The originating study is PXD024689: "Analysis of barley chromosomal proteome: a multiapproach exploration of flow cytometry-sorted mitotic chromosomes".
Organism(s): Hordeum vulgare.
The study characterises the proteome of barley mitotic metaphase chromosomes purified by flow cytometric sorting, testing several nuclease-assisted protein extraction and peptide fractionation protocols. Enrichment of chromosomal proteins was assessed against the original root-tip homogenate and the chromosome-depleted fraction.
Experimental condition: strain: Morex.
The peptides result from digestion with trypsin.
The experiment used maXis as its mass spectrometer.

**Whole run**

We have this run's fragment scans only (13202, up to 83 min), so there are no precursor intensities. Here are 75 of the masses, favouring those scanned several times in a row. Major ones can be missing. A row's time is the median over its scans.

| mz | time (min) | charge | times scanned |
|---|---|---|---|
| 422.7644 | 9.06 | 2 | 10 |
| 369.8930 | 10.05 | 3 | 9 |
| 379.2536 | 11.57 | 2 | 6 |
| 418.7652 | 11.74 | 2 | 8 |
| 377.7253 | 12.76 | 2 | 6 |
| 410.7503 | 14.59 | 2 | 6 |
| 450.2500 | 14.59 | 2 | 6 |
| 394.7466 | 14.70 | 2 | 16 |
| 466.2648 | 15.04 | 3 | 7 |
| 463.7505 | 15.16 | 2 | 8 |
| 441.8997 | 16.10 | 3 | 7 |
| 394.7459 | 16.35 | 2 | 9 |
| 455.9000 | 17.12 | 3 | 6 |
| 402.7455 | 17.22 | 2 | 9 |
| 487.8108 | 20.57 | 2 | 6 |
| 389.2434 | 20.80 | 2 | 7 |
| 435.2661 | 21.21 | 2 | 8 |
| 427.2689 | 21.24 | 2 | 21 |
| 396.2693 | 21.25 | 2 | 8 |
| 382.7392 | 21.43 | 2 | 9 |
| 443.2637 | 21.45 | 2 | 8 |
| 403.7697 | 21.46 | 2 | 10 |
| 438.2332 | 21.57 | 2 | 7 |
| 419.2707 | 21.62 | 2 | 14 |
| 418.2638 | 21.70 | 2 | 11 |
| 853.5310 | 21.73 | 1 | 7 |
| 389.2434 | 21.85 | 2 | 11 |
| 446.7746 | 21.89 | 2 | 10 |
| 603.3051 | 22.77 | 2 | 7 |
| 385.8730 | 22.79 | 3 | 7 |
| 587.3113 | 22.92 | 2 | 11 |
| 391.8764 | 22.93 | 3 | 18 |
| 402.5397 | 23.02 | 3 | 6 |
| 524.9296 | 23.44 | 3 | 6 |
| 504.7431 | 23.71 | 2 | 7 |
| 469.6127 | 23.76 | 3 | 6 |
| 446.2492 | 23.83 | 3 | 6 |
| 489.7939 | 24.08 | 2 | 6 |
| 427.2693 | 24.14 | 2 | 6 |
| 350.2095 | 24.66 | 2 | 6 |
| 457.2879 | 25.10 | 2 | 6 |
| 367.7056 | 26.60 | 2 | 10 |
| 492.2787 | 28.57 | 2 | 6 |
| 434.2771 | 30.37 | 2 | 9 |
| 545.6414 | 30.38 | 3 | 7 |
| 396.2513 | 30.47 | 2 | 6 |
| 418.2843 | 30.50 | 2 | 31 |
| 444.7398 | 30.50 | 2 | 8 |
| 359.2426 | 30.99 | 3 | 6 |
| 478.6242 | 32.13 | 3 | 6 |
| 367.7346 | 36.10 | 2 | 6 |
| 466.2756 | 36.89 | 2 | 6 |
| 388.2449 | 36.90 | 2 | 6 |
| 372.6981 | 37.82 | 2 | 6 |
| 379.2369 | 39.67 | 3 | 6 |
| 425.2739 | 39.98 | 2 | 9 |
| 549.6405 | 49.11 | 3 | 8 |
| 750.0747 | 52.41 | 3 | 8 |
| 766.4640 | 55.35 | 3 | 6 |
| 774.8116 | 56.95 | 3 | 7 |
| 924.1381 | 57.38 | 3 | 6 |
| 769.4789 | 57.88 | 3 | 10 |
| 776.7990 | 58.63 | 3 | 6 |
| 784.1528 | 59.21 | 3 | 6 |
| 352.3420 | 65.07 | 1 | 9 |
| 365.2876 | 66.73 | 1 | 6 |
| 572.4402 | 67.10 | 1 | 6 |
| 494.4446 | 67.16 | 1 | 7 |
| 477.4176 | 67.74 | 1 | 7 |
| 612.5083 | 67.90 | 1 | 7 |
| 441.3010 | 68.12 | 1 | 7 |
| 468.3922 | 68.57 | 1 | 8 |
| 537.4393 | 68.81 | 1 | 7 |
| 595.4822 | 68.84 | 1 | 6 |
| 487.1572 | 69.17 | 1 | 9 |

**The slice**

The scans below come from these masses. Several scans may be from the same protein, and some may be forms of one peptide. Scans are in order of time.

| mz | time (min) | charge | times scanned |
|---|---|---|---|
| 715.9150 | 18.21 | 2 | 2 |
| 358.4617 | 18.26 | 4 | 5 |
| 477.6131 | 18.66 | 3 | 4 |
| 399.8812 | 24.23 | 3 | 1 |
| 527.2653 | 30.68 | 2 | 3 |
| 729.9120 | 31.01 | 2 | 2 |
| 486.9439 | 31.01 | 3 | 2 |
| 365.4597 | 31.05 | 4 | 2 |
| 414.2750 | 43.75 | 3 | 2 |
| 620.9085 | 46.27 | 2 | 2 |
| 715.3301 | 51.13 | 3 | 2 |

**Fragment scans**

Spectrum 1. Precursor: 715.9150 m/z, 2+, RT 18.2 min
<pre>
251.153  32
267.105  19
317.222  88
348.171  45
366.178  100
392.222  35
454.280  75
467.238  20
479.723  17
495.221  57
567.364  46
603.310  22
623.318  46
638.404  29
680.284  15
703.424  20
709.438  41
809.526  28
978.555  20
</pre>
Possible peptides:
1. HLDEKVAALHLGK 99%
Protein: Adenosylhomocysteinase (LOC123428026, A0A8I6X7P9)
Fragment assignments: 251.153 [b2], 317.222 [y3], 348.171 [b3-H2O], 366.178 [b3], 454.280 [y4], 495.221 [b4], 567.364 [y5], 623.318 [b5], 638.404 [y6], 709.438 [y7]

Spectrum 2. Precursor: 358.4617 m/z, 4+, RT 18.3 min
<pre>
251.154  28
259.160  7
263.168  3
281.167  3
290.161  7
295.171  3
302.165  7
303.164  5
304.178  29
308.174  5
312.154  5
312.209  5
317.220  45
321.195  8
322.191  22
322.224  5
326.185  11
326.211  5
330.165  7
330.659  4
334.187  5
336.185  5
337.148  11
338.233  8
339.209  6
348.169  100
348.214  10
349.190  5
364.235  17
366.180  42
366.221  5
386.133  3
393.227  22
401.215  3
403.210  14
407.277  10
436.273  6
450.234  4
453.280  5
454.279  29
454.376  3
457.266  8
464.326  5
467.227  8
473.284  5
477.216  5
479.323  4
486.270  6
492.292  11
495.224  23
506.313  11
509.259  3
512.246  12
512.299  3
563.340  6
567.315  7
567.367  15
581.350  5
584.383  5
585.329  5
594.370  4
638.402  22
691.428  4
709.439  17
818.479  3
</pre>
The same neutral mass as scan 1, at another charge and at about the same time. Shared peaks include scan 1's b2, b3, b4, y3, y4, y5, y6 and y7.
Possible peptides:
1. HLDEKVAALHLGK 99%
Protein: Adenosylhomocysteinase (LOC123428026, A0A8I6X7P9)
Fragment assignments: 251.154 [b2], 308.174 [int(HLG)], 317.220 [y3], 322.191 [int(ALH)], 348.169 [b3-H2O], 364.235 [int(LHL)], 366.180 [b3], 393.227 [int(AALH)], 436.273 [y4-H2O], 454.279 [y4], 467.227 [a4], 477.216 [b4-H2O], 495.224 [b4], 567.367 [y5], 638.402 [y6], 709.439 [y7]

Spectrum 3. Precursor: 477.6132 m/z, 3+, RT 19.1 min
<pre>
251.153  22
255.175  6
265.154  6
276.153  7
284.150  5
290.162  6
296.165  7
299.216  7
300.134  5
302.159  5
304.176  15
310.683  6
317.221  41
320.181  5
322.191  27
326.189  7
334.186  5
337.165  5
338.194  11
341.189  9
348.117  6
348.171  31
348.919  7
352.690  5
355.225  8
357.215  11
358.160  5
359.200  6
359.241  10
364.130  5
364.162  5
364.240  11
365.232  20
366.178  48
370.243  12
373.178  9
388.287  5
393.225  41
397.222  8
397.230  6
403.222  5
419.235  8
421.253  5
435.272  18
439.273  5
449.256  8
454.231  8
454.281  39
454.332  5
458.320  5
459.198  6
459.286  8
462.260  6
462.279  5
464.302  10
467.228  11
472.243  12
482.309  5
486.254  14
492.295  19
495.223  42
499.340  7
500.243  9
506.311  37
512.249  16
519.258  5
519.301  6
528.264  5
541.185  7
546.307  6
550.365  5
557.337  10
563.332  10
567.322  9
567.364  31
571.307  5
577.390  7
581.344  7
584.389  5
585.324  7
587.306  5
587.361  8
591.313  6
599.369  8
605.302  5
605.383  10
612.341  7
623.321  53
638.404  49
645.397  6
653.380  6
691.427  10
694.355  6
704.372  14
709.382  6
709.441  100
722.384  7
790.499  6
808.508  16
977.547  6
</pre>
The same neutral mass as scan 2, in a different charge state. Recurring here: scan 2's b2, b3, b4, y3, y4, y5, y6 and y7.
Possible peptides:
1. HLDEKVAALHLGK 99%
Protein: Adenosylhomocysteinase (LOC123428026, A0A8I6X7P9)
Fragment assignments: 251.153 [b2], 317.221 [y3], 322.191 [int(ALH)], 348.171 [b3-H2O], 352.690 [b6-H2O 2+], 355.225 [y7 2+], 357.215 [int(EKV)], 358.160 [int(LDE)], 364.240 [int(LHL)], 366.178 [b3], 393.225 [int(AALH)], 397.222 [b7 2+], 435.272 [int(ALHL)], 454.281 [y4], 467.228 [a4], 472.243 [int(DEKV)], 495.223 [b4], 567.364 [y5], 605.302 [b5-H2O], 623.321 [b5], 638.404 [y6], 704.372 [b6-H2O], 709.441 [y7], 722.384 [b6], 808.508 [y8], 977.547 [b9]

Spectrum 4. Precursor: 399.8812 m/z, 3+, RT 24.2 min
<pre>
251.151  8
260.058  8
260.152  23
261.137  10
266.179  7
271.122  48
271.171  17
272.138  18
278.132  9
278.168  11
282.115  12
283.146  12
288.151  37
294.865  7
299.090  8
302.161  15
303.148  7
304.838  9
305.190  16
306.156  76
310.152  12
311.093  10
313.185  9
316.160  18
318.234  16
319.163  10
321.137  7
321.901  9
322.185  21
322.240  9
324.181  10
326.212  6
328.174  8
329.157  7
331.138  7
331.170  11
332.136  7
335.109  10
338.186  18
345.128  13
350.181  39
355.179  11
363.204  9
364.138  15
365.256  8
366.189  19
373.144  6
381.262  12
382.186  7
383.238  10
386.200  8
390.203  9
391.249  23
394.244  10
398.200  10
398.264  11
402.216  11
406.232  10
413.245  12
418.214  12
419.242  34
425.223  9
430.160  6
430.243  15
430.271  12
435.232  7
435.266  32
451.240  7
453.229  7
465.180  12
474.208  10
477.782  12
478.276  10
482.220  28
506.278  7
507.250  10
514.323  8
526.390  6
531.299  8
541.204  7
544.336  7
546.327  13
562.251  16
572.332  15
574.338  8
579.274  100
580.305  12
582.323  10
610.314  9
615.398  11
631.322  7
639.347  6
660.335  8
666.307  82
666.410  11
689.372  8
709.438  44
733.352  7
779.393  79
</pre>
Possible peptides: not identified

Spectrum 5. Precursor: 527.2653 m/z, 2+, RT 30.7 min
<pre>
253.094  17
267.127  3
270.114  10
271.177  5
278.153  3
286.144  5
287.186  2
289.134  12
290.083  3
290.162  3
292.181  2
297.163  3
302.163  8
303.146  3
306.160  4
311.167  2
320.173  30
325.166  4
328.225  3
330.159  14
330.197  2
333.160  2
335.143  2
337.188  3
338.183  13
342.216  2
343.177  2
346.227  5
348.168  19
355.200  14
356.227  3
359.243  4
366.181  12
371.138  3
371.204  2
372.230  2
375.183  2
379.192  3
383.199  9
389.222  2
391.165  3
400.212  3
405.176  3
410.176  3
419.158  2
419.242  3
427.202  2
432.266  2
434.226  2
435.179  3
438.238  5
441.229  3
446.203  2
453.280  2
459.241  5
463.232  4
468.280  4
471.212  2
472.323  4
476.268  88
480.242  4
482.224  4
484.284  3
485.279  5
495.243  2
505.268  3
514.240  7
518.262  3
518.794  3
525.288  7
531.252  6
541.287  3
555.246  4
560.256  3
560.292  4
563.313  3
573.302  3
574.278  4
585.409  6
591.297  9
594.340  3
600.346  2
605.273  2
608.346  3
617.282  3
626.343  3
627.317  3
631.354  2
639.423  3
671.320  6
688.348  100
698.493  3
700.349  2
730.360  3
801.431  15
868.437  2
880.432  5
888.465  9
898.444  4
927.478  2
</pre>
Possible peptides:
1. [Formyl]-HSLPDGLMR 90%
Protein: Adenosylhomocysteinase (LOC123428026, A0A8I6X7P9)
Fragment assignments: 253.094 [b2], 289.134 [y2-NH3], 306.160 [y2], 338.183 [a3], 348.168 [b3-H2O], 366.181 [b3], 419.242 [y3], 459.241 [y4-NH3], 463.232 [b4], 476.268 [y4], 518.262 [p-H2O 2+], 591.297 [y5], 671.320 [y6-NH3], 688.348 [y6], 730.360 [b7-H2O], 801.431 [y7], 888.465 [y8]

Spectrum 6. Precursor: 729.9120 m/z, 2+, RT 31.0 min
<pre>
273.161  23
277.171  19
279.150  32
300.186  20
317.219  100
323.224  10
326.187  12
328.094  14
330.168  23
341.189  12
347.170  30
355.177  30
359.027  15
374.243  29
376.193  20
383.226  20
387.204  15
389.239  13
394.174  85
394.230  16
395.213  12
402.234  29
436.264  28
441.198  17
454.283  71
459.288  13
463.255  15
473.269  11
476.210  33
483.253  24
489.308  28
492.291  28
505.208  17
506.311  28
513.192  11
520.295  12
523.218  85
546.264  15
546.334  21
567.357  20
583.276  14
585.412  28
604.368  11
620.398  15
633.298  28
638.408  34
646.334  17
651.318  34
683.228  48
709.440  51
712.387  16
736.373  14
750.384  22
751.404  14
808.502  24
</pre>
Compared with scan 3, this peptide measures about 27.99 Da heavier. Recurring here: scan 3's y3, y4, y5, y6, y7 and y8. Moved by the same mass: scan 3's b2 to 279.150, b3 to 394.174, b4 to 523.218, b5 to 651.318, b6 to 750.384.
Possible peptides:
1. [Formyl]-HLDEKVAALHLGK 85%
2. anything else 15%
Protein: Adenosylhomocysteinase (LOC123428026, A0A8I6X7P9)
Fragment assignments: 279.150 [b2], 300.186 [y3-NH3], 317.219 [y3], 394.174 [b3], 454.283 [y4], 505.208 [b4-H2O], 523.218 [b4], 567.357 [y5], 633.298 [b5-H2O], 638.408 [y6], 651.318 [b5], 709.440 [y7], 750.384 [b6], 808.502 [y8]

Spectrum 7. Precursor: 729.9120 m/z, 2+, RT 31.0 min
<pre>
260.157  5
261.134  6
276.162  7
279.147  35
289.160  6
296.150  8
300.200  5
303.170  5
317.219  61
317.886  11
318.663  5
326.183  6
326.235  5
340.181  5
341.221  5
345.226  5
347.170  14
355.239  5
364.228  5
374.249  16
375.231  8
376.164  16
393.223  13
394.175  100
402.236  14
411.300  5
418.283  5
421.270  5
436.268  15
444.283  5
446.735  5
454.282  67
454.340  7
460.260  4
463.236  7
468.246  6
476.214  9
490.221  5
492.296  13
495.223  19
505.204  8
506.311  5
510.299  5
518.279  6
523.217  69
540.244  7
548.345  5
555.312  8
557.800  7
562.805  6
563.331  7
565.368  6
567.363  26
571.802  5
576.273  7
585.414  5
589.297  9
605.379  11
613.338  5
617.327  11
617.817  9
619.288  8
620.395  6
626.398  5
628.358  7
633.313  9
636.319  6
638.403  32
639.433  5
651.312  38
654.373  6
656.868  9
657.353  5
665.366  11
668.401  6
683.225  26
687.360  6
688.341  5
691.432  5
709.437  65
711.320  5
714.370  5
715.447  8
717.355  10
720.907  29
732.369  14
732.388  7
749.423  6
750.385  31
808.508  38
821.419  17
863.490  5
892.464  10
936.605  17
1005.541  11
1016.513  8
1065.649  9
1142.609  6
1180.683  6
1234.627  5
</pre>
Same precursor as scan 6 and at about the same time. Recurring here: that scan's b5, b6, y3, y4, y5, y6, y7 and y8.
Possible peptides:
1. [Formyl]-HLDEKVAALHLGK 70%
2. anything else 30%
Protein: Adenosylhomocysteinase (LOC123428026, A0A8I6X7P9), if the peptide is right
Fragment assignments: 261.134 [b2-H2O], 279.147 [b2], 317.219 [y3], 355.239 [int(VAAL)], 376.164 [b3-H2O], 394.175 [b3], 436.268 [y4-H2O], 446.735 [b8 2+], 454.282 [y4], 495.223 [a4], 505.204 [b4-H2O], 523.217 [b4], 562.805 [b10-H2O 2+], 567.363 [y5], 571.802 [b10 2+], 628.358 [b11 2+], 633.313 [b5-H2O], 638.403 [y6], 651.312 [b5], 656.868 [b12 2+], 709.437 [y7], 720.907 [p-H2O 2+], 732.369 [b6-H2O], 750.385 [b6], 808.508 [y8], 821.419 [b7], 892.464 [b8], 936.605 [y9], 1005.541 [b9], 1065.649 [y10], 1142.609 [b10], 1180.683 [y11]

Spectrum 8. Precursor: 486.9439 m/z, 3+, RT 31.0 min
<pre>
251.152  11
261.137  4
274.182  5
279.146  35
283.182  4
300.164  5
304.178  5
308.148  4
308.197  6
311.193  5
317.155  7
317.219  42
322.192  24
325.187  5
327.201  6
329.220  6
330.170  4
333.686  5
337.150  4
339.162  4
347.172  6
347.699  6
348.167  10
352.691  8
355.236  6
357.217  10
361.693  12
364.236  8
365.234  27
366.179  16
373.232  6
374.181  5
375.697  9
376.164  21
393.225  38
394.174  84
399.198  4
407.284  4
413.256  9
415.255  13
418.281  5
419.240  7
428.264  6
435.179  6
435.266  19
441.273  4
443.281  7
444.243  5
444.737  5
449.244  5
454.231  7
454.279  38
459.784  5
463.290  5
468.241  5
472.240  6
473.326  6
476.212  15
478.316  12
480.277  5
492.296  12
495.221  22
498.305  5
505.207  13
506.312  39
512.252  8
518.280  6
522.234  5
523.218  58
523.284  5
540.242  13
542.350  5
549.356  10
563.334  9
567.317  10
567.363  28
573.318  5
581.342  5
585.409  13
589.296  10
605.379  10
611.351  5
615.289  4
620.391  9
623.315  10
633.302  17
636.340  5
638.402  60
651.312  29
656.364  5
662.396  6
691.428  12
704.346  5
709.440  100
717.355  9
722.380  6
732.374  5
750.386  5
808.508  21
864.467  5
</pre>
Same neutral mass as scan 6, at another charge and at about the same time. Recurring here: that scan's b5, b6, y3, y4, y5, y6, y7 and y8.
Possible peptides:
1. [Formyl]-HLDEKVAALHLGK 85%
2. anything else 15%
Protein: Adenosylhomocysteinase (LOC123428026, A0A8I6X7P9)
Fragment assignments: 251.152 [a2], 261.137 [b2-H2O], 279.146 [b2], 311.193 [y6-NH3 2+], 317.155 [b5-H2O 2+], 317.219 [y3], 355.236 [int(VAAL)], 357.217 [int(EKV)], 364.236 [int(LHL)], 366.179 [a3], 375.697 [b6 2+], 376.164 [b3-H2O], 393.225 [int(AALH)], 394.174 [b3], 454.279 [y4], 472.240 [int(DEKV)], 495.221 [a4], 505.207 [b4-H2O], 523.218 [b4], 567.363 [y5], 623.315 [a5], 633.302 [b5-H2O], 638.402 [y6], 651.312 [b5], 709.440 [y7], 732.374 [b6-H2O], 750.386 [b6], 808.508 [y8]

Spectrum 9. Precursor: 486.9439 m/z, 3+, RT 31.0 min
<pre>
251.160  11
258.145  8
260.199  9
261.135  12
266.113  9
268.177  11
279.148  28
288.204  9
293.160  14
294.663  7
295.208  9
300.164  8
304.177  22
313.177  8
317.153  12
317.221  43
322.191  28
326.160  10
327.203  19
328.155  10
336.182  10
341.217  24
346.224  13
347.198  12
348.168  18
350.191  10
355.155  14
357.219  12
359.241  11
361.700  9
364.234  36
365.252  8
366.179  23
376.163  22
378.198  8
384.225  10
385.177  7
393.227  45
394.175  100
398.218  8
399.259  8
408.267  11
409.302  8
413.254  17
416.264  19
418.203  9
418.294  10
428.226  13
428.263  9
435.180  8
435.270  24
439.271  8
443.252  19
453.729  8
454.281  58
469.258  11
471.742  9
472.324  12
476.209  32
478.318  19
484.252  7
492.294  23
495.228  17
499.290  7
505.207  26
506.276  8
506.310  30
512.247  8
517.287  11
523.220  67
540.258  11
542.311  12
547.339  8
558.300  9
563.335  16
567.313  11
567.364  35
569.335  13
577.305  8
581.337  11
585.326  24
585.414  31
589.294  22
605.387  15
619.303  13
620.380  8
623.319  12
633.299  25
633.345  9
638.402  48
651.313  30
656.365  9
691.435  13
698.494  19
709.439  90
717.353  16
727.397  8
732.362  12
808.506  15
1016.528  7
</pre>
Same precursor as scan 8 and at about the same time. Shared peaks include scan 8's b4, b5, y3, y4, y5, y6, y7 and y8.
Possible peptides:
1. [Formyl]-HLDEKVAALHLGK 85%
2. anything else 15%
Protein: Adenosylhomocysteinase (LOC123428026, A0A8I6X7P9)
Fragment assignments: 261.135 [b2-H2O], 279.148 [b2], 317.153 [b5-H2O 2+], 317.221 [y3], 322.191 [int(ALH)], 326.160 [b5 2+], 364.234 [int(LHL)], 366.179 [a3], 376.163 [b3-H2O], 393.227 [int(AALH)], 394.175 [b3], 454.281 [y4], 505.207 [b4-H2O], 523.220 [b4], 567.364 [y5], 623.319 [a5], 633.299 [b5-H2O], 638.402 [y6], 651.313 [b5], 709.439 [y7], 808.506 [y8]

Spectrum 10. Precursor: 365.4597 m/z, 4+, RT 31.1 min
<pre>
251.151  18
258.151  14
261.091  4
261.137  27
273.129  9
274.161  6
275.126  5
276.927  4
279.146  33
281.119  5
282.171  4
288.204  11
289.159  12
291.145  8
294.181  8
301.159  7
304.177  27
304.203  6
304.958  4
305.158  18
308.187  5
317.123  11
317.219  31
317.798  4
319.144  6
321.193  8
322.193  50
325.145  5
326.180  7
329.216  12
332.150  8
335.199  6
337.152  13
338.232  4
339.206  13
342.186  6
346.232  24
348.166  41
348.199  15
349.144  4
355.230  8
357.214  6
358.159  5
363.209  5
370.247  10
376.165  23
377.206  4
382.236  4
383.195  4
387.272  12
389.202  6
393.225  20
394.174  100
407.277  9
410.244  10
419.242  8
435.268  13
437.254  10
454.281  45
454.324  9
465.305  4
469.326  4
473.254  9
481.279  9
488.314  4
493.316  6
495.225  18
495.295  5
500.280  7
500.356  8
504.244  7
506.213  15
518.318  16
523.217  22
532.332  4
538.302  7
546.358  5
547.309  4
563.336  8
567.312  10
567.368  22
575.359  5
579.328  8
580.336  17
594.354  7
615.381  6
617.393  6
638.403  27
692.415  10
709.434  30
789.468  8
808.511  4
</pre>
Same neutral mass as scan 8, at another charge and at about the same time. The peaks in common include scan 8's b3, b4, y3, y4, y5, y6, y7 and y8.
Possible peptides:
1. [Formyl]-HLDEKVAALHLGK 70%
2. anything else 30%
Protein: Adenosylhomocysteinase (LOC123428026, A0A8I6X7P9), if the peptide is right
Fragment assignments: 251.151 [a2], 261.137 [b2-H2O], 279.146 [b2], 317.219 [y3], 339.206 [int(EKV-H2O)], 357.214 [int(EKV)], 358.159 [int(LDE)], 370.247 [int(KVAA)], 376.165 [b3-H2O], 393.225 [int(AALH)], 394.174 [b3], 437.254 [y4-NH3], 454.281 [y4], 495.225 [a4], 523.217 [b4], 567.368 [y5], 638.403 [y6], 692.415 [y7-NH3], 709.434 [y7], 808.511 [y8]

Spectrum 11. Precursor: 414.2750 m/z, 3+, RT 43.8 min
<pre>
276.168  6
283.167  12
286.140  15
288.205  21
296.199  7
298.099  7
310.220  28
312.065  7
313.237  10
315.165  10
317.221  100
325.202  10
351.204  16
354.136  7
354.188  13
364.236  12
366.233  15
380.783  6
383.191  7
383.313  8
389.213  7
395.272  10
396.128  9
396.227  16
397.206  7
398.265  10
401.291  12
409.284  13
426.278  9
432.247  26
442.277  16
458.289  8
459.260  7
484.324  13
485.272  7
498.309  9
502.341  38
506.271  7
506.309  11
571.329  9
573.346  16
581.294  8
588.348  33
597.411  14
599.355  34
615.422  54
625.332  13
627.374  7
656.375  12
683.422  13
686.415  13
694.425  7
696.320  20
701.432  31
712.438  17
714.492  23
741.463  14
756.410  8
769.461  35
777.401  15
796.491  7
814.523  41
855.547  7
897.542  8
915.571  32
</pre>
Possible peptides:
1. IVLTIIRDGLK 99%
Protein: Adenosylhomocysteinase (LOC123428026, A0A8I6X7P9)
Fragment assignments: 286.140 [int(DGL)], 317.221 [y3], 409.284 [b4-H2O], 432.247 [y4], 458.289 [y8 2+], 498.309 [int(IIRD)], 506.309 [y9-NH3 2+], 571.329 [y5-NH3], 588.348 [y5], 683.422 [y6-H2O], 701.432 [y6], 814.523 [y7], 915.571 [y8]

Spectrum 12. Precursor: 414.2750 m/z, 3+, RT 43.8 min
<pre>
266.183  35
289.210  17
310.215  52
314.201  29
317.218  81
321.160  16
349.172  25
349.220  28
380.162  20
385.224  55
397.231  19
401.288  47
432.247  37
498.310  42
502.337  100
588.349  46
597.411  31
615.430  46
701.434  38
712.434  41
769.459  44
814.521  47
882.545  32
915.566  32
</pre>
The same precursor as scan 11 and at about the same time. The peaks in common include scan 11's y3, y4, y5, y6, y7 and y8.
Possible peptides:
1. IVLTIIRDGLK 99%
Protein: Adenosylhomocysteinase (LOC123428026, A0A8I6X7P9)
Fragment assignments: 317.218 [y3], 385.224 [int(IRD)], 432.247 [y4], 588.349 [y5], 701.434 [y6], 814.521 [y7], 915.566 [y8]

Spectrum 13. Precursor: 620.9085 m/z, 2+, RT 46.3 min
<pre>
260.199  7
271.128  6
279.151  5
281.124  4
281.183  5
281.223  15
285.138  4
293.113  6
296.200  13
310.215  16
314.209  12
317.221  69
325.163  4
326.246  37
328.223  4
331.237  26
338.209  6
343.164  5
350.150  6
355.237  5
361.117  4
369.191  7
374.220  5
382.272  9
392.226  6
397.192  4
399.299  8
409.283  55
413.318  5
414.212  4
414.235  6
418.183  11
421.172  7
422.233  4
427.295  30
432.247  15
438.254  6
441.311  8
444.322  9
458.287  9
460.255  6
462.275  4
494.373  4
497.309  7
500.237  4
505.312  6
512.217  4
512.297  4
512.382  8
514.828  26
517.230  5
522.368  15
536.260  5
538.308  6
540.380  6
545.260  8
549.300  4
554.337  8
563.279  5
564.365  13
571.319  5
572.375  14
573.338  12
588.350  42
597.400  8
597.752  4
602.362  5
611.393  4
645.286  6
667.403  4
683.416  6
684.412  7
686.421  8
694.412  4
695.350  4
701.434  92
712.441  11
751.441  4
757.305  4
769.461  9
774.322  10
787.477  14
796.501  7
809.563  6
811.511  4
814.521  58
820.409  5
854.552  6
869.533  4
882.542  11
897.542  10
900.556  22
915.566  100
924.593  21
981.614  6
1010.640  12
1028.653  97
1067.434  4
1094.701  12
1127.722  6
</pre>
Same neutral mass as scan 11, in a different charge state, but 3 min later. Shared peaks include scan 11's y3, y4, y5, y6, y7, y8 and y8 2+.
Possible peptides:
1. IVLTIIRDGLK 99%
Protein: Adenosylhomocysteinase (LOC123428026, A0A8I6X7P9)
Fragment assignments: 260.199 [y2], 296.200 [int(VLT-H2O)], 310.215 [int(LTI-H2O)], 314.209 [int(VLT)], 317.221 [y3], 326.246 [b3], 328.223 [int(LTI)], 399.299 [a4], 409.283 [b4-H2O], 414.235 [y4-H2O], 427.295 [b4], 432.247 [y4], 441.311 [int(LTII)], 458.287 [y8 2+], 512.382 [a5], 514.828 [y9 2+], 522.368 [b5-H2O], 540.380 [b5], 564.365 [y10 2+], 571.319 [y5-NH3], 588.350 [y5], 684.412 [y6-NH3], 701.434 [y6], 796.501 [y7-H2O], 809.563 [b7], 814.521 [y7], 915.566 [y8], 924.593 [b8], 981.614 [b9], 1010.640 [y9-H2O], 1028.653 [y9], 1094.701 [b10], 1127.722 [y10]

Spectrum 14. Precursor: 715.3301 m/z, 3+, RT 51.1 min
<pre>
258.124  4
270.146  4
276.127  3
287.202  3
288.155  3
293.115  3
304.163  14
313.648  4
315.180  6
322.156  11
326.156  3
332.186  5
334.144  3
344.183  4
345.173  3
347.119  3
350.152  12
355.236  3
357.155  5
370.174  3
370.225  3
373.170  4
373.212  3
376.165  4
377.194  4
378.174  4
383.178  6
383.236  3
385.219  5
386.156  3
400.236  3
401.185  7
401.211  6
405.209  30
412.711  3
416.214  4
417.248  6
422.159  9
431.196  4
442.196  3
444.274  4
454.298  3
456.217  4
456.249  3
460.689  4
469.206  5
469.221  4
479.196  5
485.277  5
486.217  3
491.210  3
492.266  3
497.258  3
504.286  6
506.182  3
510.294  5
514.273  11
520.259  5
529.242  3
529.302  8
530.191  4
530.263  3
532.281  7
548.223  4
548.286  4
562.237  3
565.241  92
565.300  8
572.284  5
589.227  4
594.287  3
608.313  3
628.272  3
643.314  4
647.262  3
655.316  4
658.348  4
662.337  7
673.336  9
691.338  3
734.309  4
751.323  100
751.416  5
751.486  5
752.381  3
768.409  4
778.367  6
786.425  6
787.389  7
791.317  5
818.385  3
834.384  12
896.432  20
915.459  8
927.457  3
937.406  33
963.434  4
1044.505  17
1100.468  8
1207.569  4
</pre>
Possible peptides:
1. AWKGETLEEYWWC[Carbamidomethyl]TER 99%
Protein: Adenosylhomocysteinase (LOC123428026, A0A8I6X7P9)
Fragment assignments: 258.124 [b2], 293.115 [int(EY)], 304.163 [y2], 322.156 [int(YW-CO)], 344.183 [int(ETL)], 345.173 [int(WW-CO)], 347.119 [int(WC[Carbamidomethyl])], 350.152 [int(YW)], 373.170 [int(WW)], 376.165 [y5 2+], 405.209 [y3], 416.214 [int(KGET)], 422.159 [int(EEY)], 460.689 [y6-NH3 2+], 469.206 [y6 2+], 479.196 [int(EYW)], 548.223 [y4-NH3], 565.241 [y4], 572.284 [b5], 655.316 [b6-H2O], 673.336 [b6], 751.323 [y5], 768.409 [b7-H2O], 786.425 [b7], 915.459 [b8], 937.406 [y6], 1044.505 [b9], 1100.468 [y7], 1207.569 [b10]

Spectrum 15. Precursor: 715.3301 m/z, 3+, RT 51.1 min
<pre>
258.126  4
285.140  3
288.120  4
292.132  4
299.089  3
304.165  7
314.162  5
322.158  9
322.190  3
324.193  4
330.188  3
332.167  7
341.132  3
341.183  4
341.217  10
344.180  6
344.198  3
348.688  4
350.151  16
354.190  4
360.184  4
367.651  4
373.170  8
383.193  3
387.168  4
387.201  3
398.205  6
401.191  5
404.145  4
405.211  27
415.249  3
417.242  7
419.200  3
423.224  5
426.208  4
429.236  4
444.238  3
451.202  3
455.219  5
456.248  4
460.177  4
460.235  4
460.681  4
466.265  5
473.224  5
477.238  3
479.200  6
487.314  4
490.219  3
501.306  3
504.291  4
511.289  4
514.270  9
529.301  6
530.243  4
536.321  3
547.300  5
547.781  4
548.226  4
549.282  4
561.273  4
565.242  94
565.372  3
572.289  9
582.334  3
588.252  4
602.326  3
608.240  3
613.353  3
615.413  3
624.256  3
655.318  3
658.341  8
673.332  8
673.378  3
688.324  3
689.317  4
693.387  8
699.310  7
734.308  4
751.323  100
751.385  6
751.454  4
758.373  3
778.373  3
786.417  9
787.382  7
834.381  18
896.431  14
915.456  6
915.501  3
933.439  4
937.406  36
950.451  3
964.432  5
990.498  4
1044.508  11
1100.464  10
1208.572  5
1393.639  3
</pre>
The same precursor as scan 14 and at about the same time. The peaks in common include that scan's b8, b9, y2, y3, y4, y5, y6 and y7.
Possible peptides:
1. AWKGETLEEYWWC[Carbamidomethyl]TER 99%
Protein: Adenosylhomocysteinase (LOC123428026, A0A8I6X7P9)
Fragment assignments: 258.126 [b2], 288.120 [int(GET)], 304.165 [y2], 322.158 [int(YW-CO)], 350.151 [int(YW)], 367.651 [y5-NH3 2+], 373.170 [int(WW)], 387.201 [y3-H2O], 405.211 [y3], 426.208 [b4-NH3], 473.224 [int(ETLE)], 548.226 [y4-NH3], 565.242 [y4], 572.289 [b5], 608.240 [int(EEYW)], 655.318 [b6-H2O], 673.332 [b6], 688.324 [b11-H2O 2+], 734.308 [y5-NH3], 751.323 [y5], 786.417 [b7], 915.456 [b8], 937.406 [y6], 1044.508 [b9], 1100.464 [y7], 1393.639 [b11]

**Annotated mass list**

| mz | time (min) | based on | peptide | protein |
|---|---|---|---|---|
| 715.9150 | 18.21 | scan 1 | HLDEKVAALHLGK | Adenosylhomocysteinase (A0A8I6X7P9) |
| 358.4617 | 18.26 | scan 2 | HLDEKVAALHLGK | Adenosylhomocysteinase (A0A8I6X7P9) |
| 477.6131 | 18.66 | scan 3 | HLDEKVAALHLGK | Adenosylhomocysteinase (A0A8I6X7P9) |
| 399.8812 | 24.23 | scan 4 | unassigned | - |
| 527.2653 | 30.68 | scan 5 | [Formyl]-HSLPDGLMR | Adenosylhomocysteinase (A0A8I6X7P9) |
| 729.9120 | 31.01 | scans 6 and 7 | [Formyl]-HLDEKVAALHLGK | Adenosylhomocysteinase (A0A8I6X7P9) |
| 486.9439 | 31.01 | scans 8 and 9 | [Formyl]-HLDEKVAALHLGK | Adenosylhomocysteinase (A0A8I6X7P9) |
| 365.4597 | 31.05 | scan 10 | [Formyl]-HLDEKVAALHLGK (uncertain) | Adenosylhomocysteinase (A0A8I6X7P9), if the peptide is right |
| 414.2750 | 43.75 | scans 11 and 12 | IVLTIIRDGLK | Adenosylhomocysteinase (A0A8I6X7P9) |
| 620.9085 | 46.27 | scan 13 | IVLTIIRDGLK | Adenosylhomocysteinase (A0A8I6X7P9) |
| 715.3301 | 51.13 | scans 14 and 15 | AWKGETLEEYWWC[Carbamidomethyl]TER | Adenosylhomocysteinase (A0A8I6X7P9) |

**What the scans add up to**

- Scans 1, 2, 3, 5, 6, 8, 9, 11, 12, 13, 14 and 15: 4 peptides of Adenosylhomocysteinase (LOC123428026, A0A8I6X7P9). These scans cover residues 108-123, 176-186, 246-254 and 442-454 of its 485 residues. Scans 7 and 10 may belong here too.